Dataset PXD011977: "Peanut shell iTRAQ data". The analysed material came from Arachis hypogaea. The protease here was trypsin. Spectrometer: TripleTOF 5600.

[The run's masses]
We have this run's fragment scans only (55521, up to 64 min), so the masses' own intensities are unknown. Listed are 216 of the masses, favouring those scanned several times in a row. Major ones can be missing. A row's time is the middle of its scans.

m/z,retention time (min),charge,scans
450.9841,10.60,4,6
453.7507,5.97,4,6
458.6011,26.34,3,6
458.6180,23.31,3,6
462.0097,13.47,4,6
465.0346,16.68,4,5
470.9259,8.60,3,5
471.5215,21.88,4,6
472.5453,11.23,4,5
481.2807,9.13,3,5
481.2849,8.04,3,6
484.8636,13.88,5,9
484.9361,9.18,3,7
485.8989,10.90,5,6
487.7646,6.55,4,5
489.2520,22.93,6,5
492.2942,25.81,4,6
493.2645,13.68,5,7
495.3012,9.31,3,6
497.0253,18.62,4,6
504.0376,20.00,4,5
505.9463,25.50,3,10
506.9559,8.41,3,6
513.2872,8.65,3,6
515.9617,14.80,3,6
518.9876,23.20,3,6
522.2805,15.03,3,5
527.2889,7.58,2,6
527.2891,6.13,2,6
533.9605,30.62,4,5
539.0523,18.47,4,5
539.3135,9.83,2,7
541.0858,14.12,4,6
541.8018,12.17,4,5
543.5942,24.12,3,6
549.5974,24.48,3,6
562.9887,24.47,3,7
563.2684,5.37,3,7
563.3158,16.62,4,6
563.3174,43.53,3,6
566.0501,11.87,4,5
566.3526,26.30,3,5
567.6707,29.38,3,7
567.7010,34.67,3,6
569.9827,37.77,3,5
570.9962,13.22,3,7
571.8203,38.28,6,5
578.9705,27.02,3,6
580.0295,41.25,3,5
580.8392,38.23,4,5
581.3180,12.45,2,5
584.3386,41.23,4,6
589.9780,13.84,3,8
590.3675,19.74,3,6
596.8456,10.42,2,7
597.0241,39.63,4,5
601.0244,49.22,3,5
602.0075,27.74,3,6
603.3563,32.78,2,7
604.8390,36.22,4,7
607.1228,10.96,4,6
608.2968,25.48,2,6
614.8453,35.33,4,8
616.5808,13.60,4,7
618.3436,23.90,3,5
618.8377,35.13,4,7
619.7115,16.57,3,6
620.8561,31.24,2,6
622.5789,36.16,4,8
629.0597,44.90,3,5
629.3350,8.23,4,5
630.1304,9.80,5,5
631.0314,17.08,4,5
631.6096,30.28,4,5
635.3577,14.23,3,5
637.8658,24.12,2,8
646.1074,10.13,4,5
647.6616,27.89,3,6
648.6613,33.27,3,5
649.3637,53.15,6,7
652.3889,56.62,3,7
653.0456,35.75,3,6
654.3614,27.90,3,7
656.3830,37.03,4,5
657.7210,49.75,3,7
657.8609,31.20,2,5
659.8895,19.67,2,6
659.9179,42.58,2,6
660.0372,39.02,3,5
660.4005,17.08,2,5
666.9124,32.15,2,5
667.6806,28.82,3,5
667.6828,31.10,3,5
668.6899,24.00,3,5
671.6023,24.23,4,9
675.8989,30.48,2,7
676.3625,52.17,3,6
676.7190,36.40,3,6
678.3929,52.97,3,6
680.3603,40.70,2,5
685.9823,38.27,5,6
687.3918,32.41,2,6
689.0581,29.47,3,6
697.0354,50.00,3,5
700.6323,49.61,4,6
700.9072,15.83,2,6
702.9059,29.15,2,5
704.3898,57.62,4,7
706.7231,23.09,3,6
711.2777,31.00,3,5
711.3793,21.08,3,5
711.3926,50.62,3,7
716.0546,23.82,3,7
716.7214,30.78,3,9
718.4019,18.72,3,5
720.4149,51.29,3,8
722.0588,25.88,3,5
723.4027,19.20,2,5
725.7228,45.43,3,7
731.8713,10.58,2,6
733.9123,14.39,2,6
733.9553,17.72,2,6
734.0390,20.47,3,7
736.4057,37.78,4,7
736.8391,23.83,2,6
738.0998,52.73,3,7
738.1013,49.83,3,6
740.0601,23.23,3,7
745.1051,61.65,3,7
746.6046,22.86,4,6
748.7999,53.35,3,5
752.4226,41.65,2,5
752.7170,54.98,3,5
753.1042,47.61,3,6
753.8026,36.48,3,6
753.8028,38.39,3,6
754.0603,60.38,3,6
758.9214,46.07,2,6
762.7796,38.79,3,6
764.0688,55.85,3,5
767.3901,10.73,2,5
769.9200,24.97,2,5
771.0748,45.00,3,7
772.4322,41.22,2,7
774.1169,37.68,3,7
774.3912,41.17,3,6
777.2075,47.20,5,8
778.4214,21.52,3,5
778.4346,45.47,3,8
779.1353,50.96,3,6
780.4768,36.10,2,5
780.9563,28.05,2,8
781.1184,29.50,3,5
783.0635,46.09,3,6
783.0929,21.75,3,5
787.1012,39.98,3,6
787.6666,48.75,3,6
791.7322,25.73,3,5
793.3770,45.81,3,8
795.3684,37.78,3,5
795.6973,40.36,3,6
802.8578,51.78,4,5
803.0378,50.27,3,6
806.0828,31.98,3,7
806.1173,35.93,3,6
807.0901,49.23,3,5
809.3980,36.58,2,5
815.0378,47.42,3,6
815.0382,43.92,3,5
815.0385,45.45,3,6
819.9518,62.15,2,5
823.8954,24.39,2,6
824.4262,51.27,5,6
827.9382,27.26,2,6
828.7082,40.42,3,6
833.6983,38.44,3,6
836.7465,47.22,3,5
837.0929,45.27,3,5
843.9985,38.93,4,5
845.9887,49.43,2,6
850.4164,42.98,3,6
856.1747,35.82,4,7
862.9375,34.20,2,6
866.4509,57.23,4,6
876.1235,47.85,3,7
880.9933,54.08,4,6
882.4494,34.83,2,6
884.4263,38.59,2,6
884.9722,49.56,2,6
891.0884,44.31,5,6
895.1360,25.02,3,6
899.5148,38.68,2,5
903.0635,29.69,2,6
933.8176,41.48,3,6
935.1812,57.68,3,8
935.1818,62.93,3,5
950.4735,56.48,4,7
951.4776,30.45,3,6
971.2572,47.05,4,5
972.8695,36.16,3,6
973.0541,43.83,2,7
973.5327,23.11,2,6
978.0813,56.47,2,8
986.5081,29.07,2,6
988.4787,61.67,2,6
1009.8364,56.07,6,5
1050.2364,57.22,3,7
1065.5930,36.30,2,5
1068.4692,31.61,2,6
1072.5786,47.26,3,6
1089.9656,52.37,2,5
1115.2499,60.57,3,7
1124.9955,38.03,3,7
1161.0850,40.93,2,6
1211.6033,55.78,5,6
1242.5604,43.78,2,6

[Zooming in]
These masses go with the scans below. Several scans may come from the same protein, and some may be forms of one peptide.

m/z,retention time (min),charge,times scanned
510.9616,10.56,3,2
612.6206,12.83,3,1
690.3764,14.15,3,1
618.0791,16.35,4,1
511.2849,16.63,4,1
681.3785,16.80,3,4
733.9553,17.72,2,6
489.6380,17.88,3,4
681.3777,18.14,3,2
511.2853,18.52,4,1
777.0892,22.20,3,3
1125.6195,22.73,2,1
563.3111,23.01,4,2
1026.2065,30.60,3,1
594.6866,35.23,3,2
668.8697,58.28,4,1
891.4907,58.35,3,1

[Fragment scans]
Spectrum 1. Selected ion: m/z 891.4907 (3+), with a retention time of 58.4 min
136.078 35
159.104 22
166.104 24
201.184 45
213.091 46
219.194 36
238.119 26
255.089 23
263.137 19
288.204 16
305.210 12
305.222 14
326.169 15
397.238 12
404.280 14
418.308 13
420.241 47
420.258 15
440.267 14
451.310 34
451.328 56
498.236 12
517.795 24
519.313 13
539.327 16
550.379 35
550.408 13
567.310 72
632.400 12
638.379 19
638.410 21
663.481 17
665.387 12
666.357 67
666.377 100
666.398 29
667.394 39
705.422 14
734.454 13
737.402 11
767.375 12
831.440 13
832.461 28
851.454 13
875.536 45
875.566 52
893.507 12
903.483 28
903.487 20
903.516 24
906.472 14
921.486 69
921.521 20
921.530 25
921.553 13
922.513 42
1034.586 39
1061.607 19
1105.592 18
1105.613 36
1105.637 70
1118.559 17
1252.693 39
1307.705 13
Fragment annotation: 451.310 -> y1 +K[iTRAQ8plex]; 550.379 -> y2 +V; 663.481 -> y3 +I; 875.536 -> y5 +PD; 1061.607 -> y7 +GE; 1307.705 -> y9 +MN[Deamidated]; 420.241 -> b1 +[iTRAQ8plex]-D; 567.310 -> b2 +F; 666.377 -> b3 +V; 921.486 -> b6 +PSA; 1034.586 -> b7 +L; 1105.613 -> b8 +A; 1252.693 -> b9 +F; 832.461 -> b5-H2O; 903.487 -> b6-H2O; 638.379 -> a3; 893.507 -> a6; 326.169 -> internal-PDI
Assignment: [iTRAQ8plex]-DFVPSALAFLMN[Deamidated]GEPDIVK[iTRAQ8plex]
Confidence in the match: 0.75
Close rivals: [iTRAQ8plex]-DFVPSALAFLMNGEPDIVK[iTRAQ8plex] at M+1 (confidence 0.15)
The 1 Da shift has two readings: isotope or deamidation.

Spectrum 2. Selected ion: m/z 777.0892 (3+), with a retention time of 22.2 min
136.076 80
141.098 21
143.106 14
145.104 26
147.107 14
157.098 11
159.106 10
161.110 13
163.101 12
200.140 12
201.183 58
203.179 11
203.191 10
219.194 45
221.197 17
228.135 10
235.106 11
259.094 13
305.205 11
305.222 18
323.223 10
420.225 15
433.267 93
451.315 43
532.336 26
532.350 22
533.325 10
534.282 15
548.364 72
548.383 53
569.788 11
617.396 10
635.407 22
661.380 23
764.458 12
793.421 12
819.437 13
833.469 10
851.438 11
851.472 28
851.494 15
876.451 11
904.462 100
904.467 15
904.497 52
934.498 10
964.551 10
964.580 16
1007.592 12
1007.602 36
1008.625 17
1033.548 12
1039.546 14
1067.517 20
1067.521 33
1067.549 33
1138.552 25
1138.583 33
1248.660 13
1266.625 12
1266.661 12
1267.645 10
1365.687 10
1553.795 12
Fragment annotation: 451.315 -> y1 +K[iTRAQ8plex]; 548.364 -> y2 +P; 635.407 -> y3 +S; 764.458 -> y4 +E; 851.472 -> y5 +S; 964.551 -> y6 +L; 433.267 -> b1 +[iTRAQ8plex]-Q; 532.336 -> b2 +V; 661.380 -> b3 +E; 904.467 -> b5 +DQ; 1067.521 -> b6 +Y; 1138.583 -> b7 +A; 1266.625 -> b8 +Q; 1365.687 -> b9 +V; 617.396 -> y3-H2O; 833.469 -> y5-H2O; 136.076 -> immonium Y
Assignment: [iTRAQ8plex]-QVEDQYAQVLSESPK[iTRAQ8plex]
Confidence in the match: 0.99

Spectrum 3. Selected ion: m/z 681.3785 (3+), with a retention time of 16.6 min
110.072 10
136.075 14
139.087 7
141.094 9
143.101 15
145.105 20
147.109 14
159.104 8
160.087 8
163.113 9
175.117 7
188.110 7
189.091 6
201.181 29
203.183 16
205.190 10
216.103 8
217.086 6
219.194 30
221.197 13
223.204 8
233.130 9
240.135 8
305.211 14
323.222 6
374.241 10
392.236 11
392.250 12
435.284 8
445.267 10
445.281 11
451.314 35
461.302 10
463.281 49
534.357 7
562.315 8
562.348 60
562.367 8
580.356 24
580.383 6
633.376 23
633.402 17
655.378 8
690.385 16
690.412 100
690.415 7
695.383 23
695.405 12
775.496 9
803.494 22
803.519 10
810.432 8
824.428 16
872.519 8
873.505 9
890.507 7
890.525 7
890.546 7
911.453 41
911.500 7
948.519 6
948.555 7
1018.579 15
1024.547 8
Fragment annotation: 451.314 -> y1 +K[iTRAQ8plex]; 580.356 -> y2 +E; 695.383 -> y3 +N[Deamidated]; 824.428 -> y4 +E; 911.453 -> y5 +S; 1024.547 -> y6 +I; 392.250 -> b1 +[iTRAQ8plex]-S; 463.281 -> b2 +A; 562.348 -> b3 +V; 633.376 -> b4 +A; 690.412 -> b5 +G; 803.494 -> b6 +L; 890.525 -> b7 +S; 1018.579 -> b8 +Q; 445.267 -> b2-H2O; 872.519 -> b7-H2O; 435.284 -> a2; 534.357 -> a3; 775.496 -> a6; 305.211 -> intact tag
Assignment: [iTRAQ8plex]-SAVAGLSQISEN[Deamidated]EK[iTRAQ8plex]
Confidence in the match: 0.99

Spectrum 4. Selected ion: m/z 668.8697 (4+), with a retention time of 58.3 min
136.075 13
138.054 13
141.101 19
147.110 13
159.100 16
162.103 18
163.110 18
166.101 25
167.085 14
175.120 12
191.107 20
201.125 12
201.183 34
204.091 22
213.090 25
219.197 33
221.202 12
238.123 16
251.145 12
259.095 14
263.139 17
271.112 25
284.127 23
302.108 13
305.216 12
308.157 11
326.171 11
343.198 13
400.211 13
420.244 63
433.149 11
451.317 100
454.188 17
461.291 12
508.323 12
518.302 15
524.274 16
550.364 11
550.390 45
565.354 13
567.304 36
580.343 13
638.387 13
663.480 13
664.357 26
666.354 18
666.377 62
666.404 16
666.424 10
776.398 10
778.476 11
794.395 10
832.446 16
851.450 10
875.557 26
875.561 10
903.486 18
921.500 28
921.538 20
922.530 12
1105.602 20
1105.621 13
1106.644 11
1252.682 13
Fragment annotation: 451.317 -> y1 +K[iTRAQ8plex]; 550.390 -> y2 +V; 663.480 -> y3 +I; 875.557 -> y5 +PD; 420.244 -> b1 +[iTRAQ8plex]-D; 567.304 -> b2 +F; 666.377 -> b3 +V; 921.500 -> b6 +PSA; 1105.621 -> b8 +LA; 1252.682 -> b9 +F; 832.446 -> b5-H2O; 903.486 -> b6-H2O; 638.387 -> a3; 664.357 -> p-H2O++++; 284.127 -> internal-GEP; 326.171 -> internal-PDI; 343.198 -> internal-SALA; 305.216 -> intact tag
Assignment: [iTRAQ8plex]-DFVPSALAFLMN[Deamidated]GEPDIVK[iTRAQ8plex]
Confidence in the match: 0.80
Close rivals: [iTRAQ8plex]-DFVPSALAFLMNGEPDIVK[iTRAQ8plex] at M+1 (confidence 0.10)
The 1 Da shift has two readings: isotope or deamidation.

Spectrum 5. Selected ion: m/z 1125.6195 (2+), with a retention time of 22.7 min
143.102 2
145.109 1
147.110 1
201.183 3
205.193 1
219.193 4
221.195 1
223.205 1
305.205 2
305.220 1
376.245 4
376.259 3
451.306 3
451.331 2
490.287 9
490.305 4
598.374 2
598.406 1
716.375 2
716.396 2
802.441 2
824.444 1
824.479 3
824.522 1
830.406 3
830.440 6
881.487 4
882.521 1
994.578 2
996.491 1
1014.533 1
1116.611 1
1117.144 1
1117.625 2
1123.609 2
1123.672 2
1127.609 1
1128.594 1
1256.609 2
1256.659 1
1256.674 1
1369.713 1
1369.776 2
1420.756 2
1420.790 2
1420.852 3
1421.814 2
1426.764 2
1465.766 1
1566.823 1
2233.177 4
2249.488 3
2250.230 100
Fragment annotation: 824.479 -> y4; 881.487 -> y5 +G; 994.578 -> y6 +L; 1123.609 -> y7 +E; 1420.790 -> y10 +PSI; 376.245 -> b1 +[iTRAQ8plex]-A; 490.287 -> b2 +N; 716.396 -> b4 +PE; 830.440 -> b5 +N; 1014.533 -> b7 +PS; 1127.609 -> b8 +I; 1256.659 -> b9 +E; 1369.713 -> b10 +L; 1426.764 -> b11 +G; 996.491 -> b7-H2O; 1116.611 -> p-H2O++
Assignment: [iTRAQ8plex]-ANPENPSIELGPEFK[iTRAQ8plex]
Confidence in the match: 0.99

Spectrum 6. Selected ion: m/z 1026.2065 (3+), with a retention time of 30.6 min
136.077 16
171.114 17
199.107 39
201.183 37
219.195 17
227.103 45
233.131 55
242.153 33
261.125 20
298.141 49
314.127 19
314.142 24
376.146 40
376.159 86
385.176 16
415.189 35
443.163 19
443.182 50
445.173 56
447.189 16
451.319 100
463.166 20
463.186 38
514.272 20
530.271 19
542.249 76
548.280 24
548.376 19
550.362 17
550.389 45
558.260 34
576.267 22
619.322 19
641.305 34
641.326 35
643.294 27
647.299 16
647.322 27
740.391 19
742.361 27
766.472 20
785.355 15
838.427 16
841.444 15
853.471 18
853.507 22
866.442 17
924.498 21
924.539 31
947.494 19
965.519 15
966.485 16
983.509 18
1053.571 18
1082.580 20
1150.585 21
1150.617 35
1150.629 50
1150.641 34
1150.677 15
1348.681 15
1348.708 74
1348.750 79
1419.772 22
Fragment annotation: 451.319 -> y1 +K[iTRAQ8plex]; 550.389 -> y2 +V; 766.472 -> y4 +SE; 853.507 -> y5 +S; 924.539 -> y6 +A; 1053.571 -> y7 +E; 1150.629 -> y8 +P; 1348.708 -> y10 +PT; 1419.772 -> y11 +A; 242.153 -> b2 +IQ; 785.355 -> b7; 983.509 -> b9 +VV; 1082.580 -> b10 +V; 866.442 -> b8-H2O; 966.485 -> b9-NH3; 298.141 -> internal-PEA; 385.176 -> internal-PEAS; 443.182 -> internal-PTDE; 463.186 -> internal-PYDS; 542.249 -> internal-PTDEV; 576.267 -> internal-PYDSL; 136.077 -> immonium Y
Assignment: IQTPTDEVVVPYDSLAPTPEASSEVK[iTRAQ8plex]
Confidence in the match: 0.99

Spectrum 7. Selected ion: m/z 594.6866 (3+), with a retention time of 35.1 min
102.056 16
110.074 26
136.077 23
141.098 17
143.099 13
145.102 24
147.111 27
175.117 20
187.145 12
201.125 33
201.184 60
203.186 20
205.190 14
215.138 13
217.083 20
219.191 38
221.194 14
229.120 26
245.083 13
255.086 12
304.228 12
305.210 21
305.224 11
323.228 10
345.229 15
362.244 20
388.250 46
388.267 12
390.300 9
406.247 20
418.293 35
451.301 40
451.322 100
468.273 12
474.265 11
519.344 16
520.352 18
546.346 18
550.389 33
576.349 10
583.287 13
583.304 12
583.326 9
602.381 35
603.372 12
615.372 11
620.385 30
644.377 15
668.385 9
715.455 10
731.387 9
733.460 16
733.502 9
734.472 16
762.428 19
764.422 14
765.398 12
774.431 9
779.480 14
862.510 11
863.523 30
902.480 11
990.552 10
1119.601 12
Fragment annotation: 451.322 -> y1 +K[iTRAQ8plex]; 550.389 -> y2 +V; 418.293 -> b1 +[iTRAQ8plex]-I; 546.346 -> b2 +Q; 762.428 -> b4 +SE; 990.552 -> b6 +LD; 1119.601 -> b7 +E; 388.250 -> y4-NH3++; 615.372 -> b3-H2O; 390.300 -> a1; 102.056 -> immonium E
Assignment: [iTRAQ8plex]-IQSELDELVK[iTRAQ8plex]
Confidence in the match: 0.99

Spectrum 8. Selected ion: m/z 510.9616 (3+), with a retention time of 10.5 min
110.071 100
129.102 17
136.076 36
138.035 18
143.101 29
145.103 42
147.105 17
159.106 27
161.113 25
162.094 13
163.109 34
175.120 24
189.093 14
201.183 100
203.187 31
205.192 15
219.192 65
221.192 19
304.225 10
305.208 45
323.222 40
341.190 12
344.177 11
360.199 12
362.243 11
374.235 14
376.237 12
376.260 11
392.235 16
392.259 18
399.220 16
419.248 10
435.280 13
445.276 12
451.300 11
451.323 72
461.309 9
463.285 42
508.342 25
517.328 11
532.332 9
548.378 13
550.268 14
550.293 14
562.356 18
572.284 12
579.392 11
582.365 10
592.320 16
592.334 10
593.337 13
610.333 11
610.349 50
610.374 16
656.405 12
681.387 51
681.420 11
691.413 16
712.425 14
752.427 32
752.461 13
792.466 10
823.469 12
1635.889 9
Fragment annotation: 451.323 -> y1 +K[iTRAQ8plex]; 463.285 -> b2 +[iTRAQ8plex]-SA; 610.349 -> b3 +F; 681.387 -> b4 +A; 752.427 -> b5 +A; 823.469 -> b6 +A; 562.356 -> y2-NH3; 445.276 -> b2-H2O; 592.334 -> b3-H2O; 435.280 -> a2; 582.365 -> a3
Assignment: [iTRAQ8plex]-SAFAAAEQK[iTRAQ8plex]
Confidence in the match: 0.99

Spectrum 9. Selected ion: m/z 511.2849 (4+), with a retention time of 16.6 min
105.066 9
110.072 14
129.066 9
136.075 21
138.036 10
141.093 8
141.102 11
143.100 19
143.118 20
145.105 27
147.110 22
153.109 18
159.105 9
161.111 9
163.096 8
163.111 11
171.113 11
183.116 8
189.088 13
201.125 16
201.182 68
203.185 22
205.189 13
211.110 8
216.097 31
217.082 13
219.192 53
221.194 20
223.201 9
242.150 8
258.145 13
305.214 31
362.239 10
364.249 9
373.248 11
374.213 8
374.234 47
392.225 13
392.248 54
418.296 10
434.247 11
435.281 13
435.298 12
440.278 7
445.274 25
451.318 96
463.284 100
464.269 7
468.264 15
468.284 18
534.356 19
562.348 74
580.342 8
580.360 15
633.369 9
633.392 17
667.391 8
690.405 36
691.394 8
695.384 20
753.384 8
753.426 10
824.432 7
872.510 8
Same neutral mass as scan 3, in a different charge state and at about the same time. Shared peaks include that scan's b1, b2, b3, b5, y1, y2, y3 and y4.
Fragment annotation: 451.318 -> y1 +K[iTRAQ8plex]; 580.360 -> y2 +E; 695.384 -> y3 +N[Deamidated]; 824.432 -> y4 +E; 392.248 -> b1 +[iTRAQ8plex]-S; 463.284 -> b2 +A; 562.348 -> b3 +V; 633.392 -> b4 +A; 690.405 -> b5 +G; 445.274 -> b2-H2O; 872.510 -> b7-H2O; 364.249 -> a1; 435.281 -> a2; 534.356 -> a3; 242.150 -> internal-AVA; 258.145 -> internal-GLS; 305.214 -> intact tag
Assignment: [iTRAQ8plex]-SAVAGLSQISEN[Deamidated]EK[iTRAQ8plex]
Confidence in the match: 0.98

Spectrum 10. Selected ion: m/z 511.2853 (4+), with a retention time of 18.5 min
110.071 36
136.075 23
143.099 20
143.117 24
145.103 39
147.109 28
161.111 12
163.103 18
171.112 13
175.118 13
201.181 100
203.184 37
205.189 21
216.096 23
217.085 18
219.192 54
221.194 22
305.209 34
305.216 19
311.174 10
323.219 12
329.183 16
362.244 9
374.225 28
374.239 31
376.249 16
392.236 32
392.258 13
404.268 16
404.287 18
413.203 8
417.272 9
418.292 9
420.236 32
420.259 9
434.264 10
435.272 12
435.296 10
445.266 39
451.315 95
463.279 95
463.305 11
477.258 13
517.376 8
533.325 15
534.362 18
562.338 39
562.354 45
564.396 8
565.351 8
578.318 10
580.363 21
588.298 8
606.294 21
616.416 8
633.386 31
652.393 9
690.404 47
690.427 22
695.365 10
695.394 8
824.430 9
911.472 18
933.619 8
Same neutral mass as scan 3, at another charge, but 2 min later. Shared peaks include scan 3's b3, b4, b5, y1, y2, y3, y4 and y5.
Fragment annotation: 451.315 -> y1 +K[iTRAQ8plex]; 580.363 -> y2 +E; 695.394 -> y3 +N[Deamidated]; 824.430 -> y4 +E; 911.472 -> y5 +S; 463.279 -> b2 +[iTRAQ8plex]-SA; 562.354 -> b3 +V; 633.386 -> b4 +A; 690.404 -> b5 +G; 445.266 -> b2-H2O; 534.362 -> a3; 311.174 -> internal-LSQ-H2O; 329.183 -> internal-LSQ
Assignment: [iTRAQ8plex]-SAVAGLSQISEN[Deamidated]EK[iTRAQ8plex]
Confidence in the match: 0.98

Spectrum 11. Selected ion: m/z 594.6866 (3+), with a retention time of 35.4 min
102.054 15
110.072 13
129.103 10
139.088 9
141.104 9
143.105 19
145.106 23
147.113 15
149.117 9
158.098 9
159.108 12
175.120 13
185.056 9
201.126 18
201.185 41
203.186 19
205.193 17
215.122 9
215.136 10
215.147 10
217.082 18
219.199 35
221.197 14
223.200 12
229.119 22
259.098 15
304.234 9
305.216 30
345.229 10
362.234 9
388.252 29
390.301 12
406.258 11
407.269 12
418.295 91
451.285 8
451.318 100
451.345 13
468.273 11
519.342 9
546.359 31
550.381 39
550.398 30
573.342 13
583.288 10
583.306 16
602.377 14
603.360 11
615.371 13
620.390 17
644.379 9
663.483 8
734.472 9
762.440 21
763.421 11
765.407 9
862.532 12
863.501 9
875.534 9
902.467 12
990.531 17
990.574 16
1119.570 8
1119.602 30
Same precursor as scan 7 and at about the same time. Shared peaks include scan 7's b1, b2, b4, b6, y1 and y2.
Fragment annotation: 451.318 -> y1 +K[iTRAQ8plex]; 550.381 -> y2 +V; 663.483 -> y3 +L; 418.295 -> b1 +[iTRAQ8plex]-I; 546.359 -> b2 +Q; 762.440 -> b4 +SE; 990.531 -> b6 +LD; 1119.570 -> b7 +E; 388.252 -> y4-NH3++; 615.371 -> b3-H2O; 390.301 -> a1; 102.054 -> immonium E
Assignment: [iTRAQ8plex]-IQSELDELVK[iTRAQ8plex]
Confidence in the match: 0.99

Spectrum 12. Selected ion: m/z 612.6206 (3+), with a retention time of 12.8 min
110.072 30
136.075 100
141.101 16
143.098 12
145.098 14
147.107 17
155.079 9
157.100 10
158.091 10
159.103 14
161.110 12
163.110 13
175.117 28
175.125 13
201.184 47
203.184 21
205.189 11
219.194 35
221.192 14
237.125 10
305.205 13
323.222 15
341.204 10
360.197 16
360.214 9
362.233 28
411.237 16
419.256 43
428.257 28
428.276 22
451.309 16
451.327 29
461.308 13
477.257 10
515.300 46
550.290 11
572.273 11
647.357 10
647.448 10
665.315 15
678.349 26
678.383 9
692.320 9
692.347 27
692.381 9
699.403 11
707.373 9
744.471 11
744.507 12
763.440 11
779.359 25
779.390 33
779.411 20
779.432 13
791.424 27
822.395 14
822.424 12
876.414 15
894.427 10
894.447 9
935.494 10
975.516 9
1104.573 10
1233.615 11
Fragment annotation: 175.117 -> y1 +R; 428.257 -> y4 +PGV; 515.300 -> y5 +S; 678.349 -> y6 +Y; 779.411 -> y7 +T; 894.427 -> y8 +D; 362.233 -> b1 +[iTRAQ8plex]-G; 419.256 -> b2 +G; 550.290 -> b3 +M; 665.315 -> b4 +D; 779.359 -> b5 +N; 158.091 -> y1-NH3; 411.237 -> y4-NH3; 876.414 -> y8-H2O; 136.075 -> immonium Y
Assignment: [iTRAQ8plex]-GGMDNYDTYSPGVR
Confidence in the match: 0.99

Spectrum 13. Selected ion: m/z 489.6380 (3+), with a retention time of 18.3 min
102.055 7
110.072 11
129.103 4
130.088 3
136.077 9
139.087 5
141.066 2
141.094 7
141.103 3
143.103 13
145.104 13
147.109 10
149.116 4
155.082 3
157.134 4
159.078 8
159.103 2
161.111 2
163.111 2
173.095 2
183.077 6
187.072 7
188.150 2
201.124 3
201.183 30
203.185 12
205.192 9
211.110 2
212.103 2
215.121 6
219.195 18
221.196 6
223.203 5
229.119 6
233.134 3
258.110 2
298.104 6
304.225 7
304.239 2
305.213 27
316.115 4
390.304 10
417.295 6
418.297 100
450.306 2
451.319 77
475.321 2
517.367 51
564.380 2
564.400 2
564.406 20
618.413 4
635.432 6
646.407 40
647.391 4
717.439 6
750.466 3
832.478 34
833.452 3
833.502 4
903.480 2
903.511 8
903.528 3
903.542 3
Fragment annotation: 451.319 -> y1 +K[iTRAQ8plex]; 564.400 -> y2 +L; 635.432 -> y3 +A; 750.466 -> y4 +D; 418.297 -> b1 +[iTRAQ8plex]-L; 517.367 -> b2 +V; 646.407 -> b3 +E; 717.439 -> b4 +A; 832.478 -> b5 +D; 903.511 -> b6 +A; 390.304 -> a1; 618.413 -> a3; 159.078 -> internal-AD-CO; 187.072 -> internal-AD; 201.124 -> internal-VE-CO; 211.110 -> internal-VE-H2O; 229.119 -> internal-VE; 258.110 -> internal-ADA; 298.104 -> internal-EAD-H2O; 316.115 -> internal-EAD; 102.055 -> immonium E; 305.213 -> intact tag
Assignment: [iTRAQ8plex]-LVEADALK[iTRAQ8plex]
Confidence in the match: 0.99

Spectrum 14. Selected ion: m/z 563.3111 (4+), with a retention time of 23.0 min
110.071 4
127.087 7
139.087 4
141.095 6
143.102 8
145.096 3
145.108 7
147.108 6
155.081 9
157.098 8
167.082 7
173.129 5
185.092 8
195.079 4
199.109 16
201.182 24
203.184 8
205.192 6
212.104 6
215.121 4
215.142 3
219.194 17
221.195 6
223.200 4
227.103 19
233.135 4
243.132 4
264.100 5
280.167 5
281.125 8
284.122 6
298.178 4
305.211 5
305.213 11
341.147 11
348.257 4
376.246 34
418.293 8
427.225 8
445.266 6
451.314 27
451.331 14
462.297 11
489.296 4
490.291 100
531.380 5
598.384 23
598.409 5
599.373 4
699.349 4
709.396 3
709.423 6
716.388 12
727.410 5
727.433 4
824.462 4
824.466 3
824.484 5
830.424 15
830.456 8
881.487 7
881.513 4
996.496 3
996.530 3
The same neutral mass as scan 5, at another charge and at about the same time. The peaks in common include scan 5's b1, b2, b4, b5 and y4.
Fragment annotation: 451.314 -> y1 +K[iTRAQ8plex]; 598.384 -> y2 +F; 727.433 -> y3 +E; 824.484 -> y4 +P; 881.513 -> y5 +G; 376.246 -> b1 +[iTRAQ8plex]-A; 490.291 -> b2 +N; 716.388 -> b4 +PE; 830.424 -> b5 +N; 709.423 -> y3-H2O; 699.349 -> b4-NH3; 996.496 -> b7-H2O; 348.257 -> a1; 462.297 -> a2; 127.087 -> internal-GP-CO; 155.081 -> internal-GP; 157.098 -> internal-PS-CO; 167.082 -> internal-PS-H2O; 185.092 -> internal-PS; 199.109 -> internal-PE-CO; 212.104 -> internal-NP; 227.103 -> internal-PE; 243.132 -> internal-IE; 284.122 -> internal-GPE; 341.147 -> internal-NPE; 305.211 -> intact tag
Assignment: [iTRAQ8plex]-ANPENPSIELGPEFK[iTRAQ8plex]
Confidence in the match: 0.99

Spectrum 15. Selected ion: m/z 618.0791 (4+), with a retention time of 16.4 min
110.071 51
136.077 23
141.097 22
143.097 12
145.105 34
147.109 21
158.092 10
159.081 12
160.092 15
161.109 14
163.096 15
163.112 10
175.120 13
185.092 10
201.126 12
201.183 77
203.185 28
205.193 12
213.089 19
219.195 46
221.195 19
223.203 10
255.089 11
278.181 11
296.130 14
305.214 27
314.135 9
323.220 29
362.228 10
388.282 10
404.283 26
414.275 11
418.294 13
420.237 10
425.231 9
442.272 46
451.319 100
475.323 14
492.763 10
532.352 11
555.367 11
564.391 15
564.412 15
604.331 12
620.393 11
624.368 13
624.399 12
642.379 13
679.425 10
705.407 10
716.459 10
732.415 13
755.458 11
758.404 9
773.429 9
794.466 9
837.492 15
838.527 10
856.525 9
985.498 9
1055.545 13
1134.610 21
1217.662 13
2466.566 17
Fragment annotation: 451.319 -> y1 +K[iTRAQ8plex]; 564.412 -> y2 +I; 679.425 -> y3 +D; 442.272 -> b1 +[iTRAQ8plex]-H; 555.367 -> b2 +L; 278.181 -> b2++; 642.379 -> b3 +S; 755.458 -> b4 +L; 856.525 -> b5 +T; 1134.610 -> b7 +YD; 624.368 -> b3-H2O; 1217.662 -> b8-H2O; 414.275 -> a1; 314.135 -> internal-DTP; 110.071 -> immonium H; 136.077 -> immonium Y; 305.214 -> intact tag
Assignment: [iTRAQ8plex]-HLSLTYDTPDTQNDIK[iTRAQ8plex]
Confidence in the match: 0.99

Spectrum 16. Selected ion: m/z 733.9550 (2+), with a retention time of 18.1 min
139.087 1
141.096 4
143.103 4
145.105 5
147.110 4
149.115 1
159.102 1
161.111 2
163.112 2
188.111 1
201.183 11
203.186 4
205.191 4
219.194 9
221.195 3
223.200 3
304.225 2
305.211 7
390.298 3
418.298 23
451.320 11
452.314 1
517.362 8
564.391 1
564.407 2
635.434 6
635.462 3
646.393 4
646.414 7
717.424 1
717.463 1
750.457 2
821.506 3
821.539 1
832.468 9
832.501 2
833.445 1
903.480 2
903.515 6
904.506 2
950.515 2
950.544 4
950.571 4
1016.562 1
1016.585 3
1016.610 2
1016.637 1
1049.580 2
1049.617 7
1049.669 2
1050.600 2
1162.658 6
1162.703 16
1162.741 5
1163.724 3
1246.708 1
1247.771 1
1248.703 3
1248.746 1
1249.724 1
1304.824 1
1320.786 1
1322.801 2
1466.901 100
Same neutral mass as scan 13, in a different charge state and at about the same time. Shared peaks include scan 13's b2, b3, b5, b6, y1, y2, y3 and y4.
Fragment annotation: 451.320 -> y1 +K[iTRAQ8plex]; 564.407 -> y2 +L; 635.434 -> y3 +A; 750.457 -> y4 +D; 821.506 -> y5 +A; 950.544 -> y6 +E; 1049.617 -> y7 +V; 418.298 -> b1 +[iTRAQ8plex]-L; 517.362 -> b2 +V; 646.414 -> b3 +E; 832.468 -> b5 +AD; 903.515 -> b6 +A; 1016.585 -> b7 +L; 390.298 -> a1; 1466.901 -> p; 305.211 -> intact tag
Assignment: [iTRAQ8plex]-LVEADALK[iTRAQ8plex]
Confidence in the match: 0.99

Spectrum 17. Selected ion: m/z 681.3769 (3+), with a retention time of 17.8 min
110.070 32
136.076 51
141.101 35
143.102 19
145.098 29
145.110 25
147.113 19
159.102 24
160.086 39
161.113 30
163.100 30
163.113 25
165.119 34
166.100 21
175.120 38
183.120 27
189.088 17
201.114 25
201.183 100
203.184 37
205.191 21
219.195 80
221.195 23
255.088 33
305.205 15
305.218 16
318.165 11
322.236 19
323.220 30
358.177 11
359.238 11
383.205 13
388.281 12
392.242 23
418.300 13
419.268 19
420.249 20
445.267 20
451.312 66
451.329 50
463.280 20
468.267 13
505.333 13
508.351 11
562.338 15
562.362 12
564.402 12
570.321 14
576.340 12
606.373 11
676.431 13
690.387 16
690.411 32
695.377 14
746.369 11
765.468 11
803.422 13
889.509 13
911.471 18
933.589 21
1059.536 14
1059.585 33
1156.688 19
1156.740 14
Fragment annotation: 451.312 -> y1 +K[iTRAQ8plex]; 695.377 -> y3 +N[Deamidated]E; 911.471 -> y5 +SE; 392.242 -> b1 +[iTRAQ8plex]-S; 463.280 -> b2 +A; 562.338 -> b3 +V; 690.411 -> b5 +AG; 445.267 -> b2-H2O
Assignment: [iTRAQ8plex]-SAVAGLSQISEN[Deamidated]EK[iTRAQ8plex]
Confidence in the match: 0.40
Close rivals: another sequence or form (confidence 0.60)

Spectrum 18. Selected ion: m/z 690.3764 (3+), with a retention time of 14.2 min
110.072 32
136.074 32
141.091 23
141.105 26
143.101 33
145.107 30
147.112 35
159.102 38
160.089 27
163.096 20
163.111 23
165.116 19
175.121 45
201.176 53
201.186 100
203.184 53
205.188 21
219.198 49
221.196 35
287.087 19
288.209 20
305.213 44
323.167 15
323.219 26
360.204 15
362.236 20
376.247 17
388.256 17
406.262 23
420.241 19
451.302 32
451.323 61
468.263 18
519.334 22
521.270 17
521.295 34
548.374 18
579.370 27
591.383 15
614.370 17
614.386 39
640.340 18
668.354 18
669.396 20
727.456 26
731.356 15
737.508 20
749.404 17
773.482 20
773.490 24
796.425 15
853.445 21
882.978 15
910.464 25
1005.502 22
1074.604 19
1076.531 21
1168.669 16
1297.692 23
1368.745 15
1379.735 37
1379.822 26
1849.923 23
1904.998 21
Fragment annotation: 175.121 -> y1 +R; 737.508 -> b1 +[iTRAQ8plex]-K[iTRAQ8plex]; 1168.669 -> b5; 1297.692 -> b6 +E; 1368.745 -> b7 +A; 749.404 -> b8++ +E; 640.340 -> b6-H2O++; 305.213 -> intact tag
Assignment: [iTRAQ8plex]-K[iTRAQ8plex]GNMEEAEAIVNR
Confidence in the match: 0.60
Close rivals: another sequence or form (confidence 0.40)

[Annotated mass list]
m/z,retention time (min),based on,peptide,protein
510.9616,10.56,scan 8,[iTRAQ8plex]-SAFAAAEQK[iTRAQ8plex],RRM domain-containing protein (A0A444WVS5)
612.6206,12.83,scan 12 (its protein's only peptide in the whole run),[iTRAQ8plex]-GGMDNYDTYSPGVR,Alkaline/neutral invertase (A0A6B9VFP4) (rests on one peptide)
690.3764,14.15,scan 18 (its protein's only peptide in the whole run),[iTRAQ8plex]-K[iTRAQ8plex]GNMEEAEAIVNR (uncertain),"Pentatricopeptide repeat-containing protein (A0A445E844), if the peptide is right (rests on one peptide)"
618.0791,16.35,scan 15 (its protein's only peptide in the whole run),[iTRAQ8plex]-HLSLTYDTPDTQNDIK[iTRAQ8plex],Probable bifunctional methylthioribulose-1-phosphate dehydratase/enolase-phosphatase E1 (A0A444Y4A9) (rests on one peptide)
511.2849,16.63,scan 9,[iTRAQ8plex]-SAVAGLSQISEN[Deamidated]EK[iTRAQ8plex],UTP--glucose-1-phosphate uridylyltransferase (A0A445DQ58)
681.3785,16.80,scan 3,[iTRAQ8plex]-SAVAGLSQISEN[Deamidated]EK[iTRAQ8plex],UTP--glucose-1-phosphate uridylyltransferase (A0A445DQ58)
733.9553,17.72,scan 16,[iTRAQ8plex]-LVEADALK[iTRAQ8plex],UTP--glucose-1-phosphate uridylyltransferase (A0A445DQ58)
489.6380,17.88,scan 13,[iTRAQ8plex]-LVEADALK[iTRAQ8plex],UTP--glucose-1-phosphate uridylyltransferase (A0A445DQ58)
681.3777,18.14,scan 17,[iTRAQ8plex]-SAVAGLSQISEN[Deamidated]EK[iTRAQ8plex] (only a guess),"UTP--glucose-1-phosphate uridylyltransferase (A0A445DQ58), if the peptide is right"
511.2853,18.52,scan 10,[iTRAQ8plex]-SAVAGLSQISEN[Deamidated]EK[iTRAQ8plex],UTP--glucose-1-phosphate uridylyltransferase (A0A445DQ58)
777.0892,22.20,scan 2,[iTRAQ8plex]-QVEDQYAQVLSESPK[iTRAQ8plex],RRM domain-containing protein (A0A444WVS5)
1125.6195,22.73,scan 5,[iTRAQ8plex]-ANPENPSIELGPEFK[iTRAQ8plex],UTP--glucose-1-phosphate uridylyltransferase (A0A445DQ58)
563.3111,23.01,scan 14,[iTRAQ8plex]-ANPENPSIELGPEFK[iTRAQ8plex],UTP--glucose-1-phosphate uridylyltransferase (A0A445DQ58)
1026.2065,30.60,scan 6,IQTPTDEVVVPYDSLAPTPEASSEVK[iTRAQ8plex],UTP--glucose-1-phosphate uridylyltransferase (A0A445DQ58)
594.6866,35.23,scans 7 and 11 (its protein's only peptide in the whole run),[iTRAQ8plex]-IQSELDELVK[iTRAQ8plex],Uncharacterized protein (A0A445CW74) (rests on one peptide)
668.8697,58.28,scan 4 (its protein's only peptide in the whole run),[iTRAQ8plex]-DFVPSALAFLMN[Deamidated]GEPDIVK[iTRAQ8plex] (uncertain),Alkaline/neutral invertase (A0A6B9VFP4) (rests on one peptide)
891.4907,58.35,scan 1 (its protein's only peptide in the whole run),[iTRAQ8plex]-DFVPSALAFLMN[Deamidated]GEPDIVK[iTRAQ8plex] (uncertain),Alkaline/neutral invertase (A0A6B9VFP4) (rests on one peptide)

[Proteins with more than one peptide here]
- Scans 1, 4 and 12: 2 peptides of Alkaline/neutral invertase (DS421_19g666290, A0A6B9VFP4). These scans cover residues 56-69 and 131-149 of its 555 residues.
- Scans 2 and 8: 2 peptides of RRM domain-containing protein (Ahy_Scaffold1g107411, A0A444WVS5). These scans cover residues 185-193 and 246-260 of its 281 residues.
- Scans 3, 5, 6, 9, 10, 13, 14 and 16: 4 peptides of UTP--glucose-1-phosphate uridylyltransferase (Ahy_A03g011249, A0A445DQ58). These scans cover residues 19-32, 55-80, 313-320 and 393-407 of its 475 residues. Scan 17 may belong here too.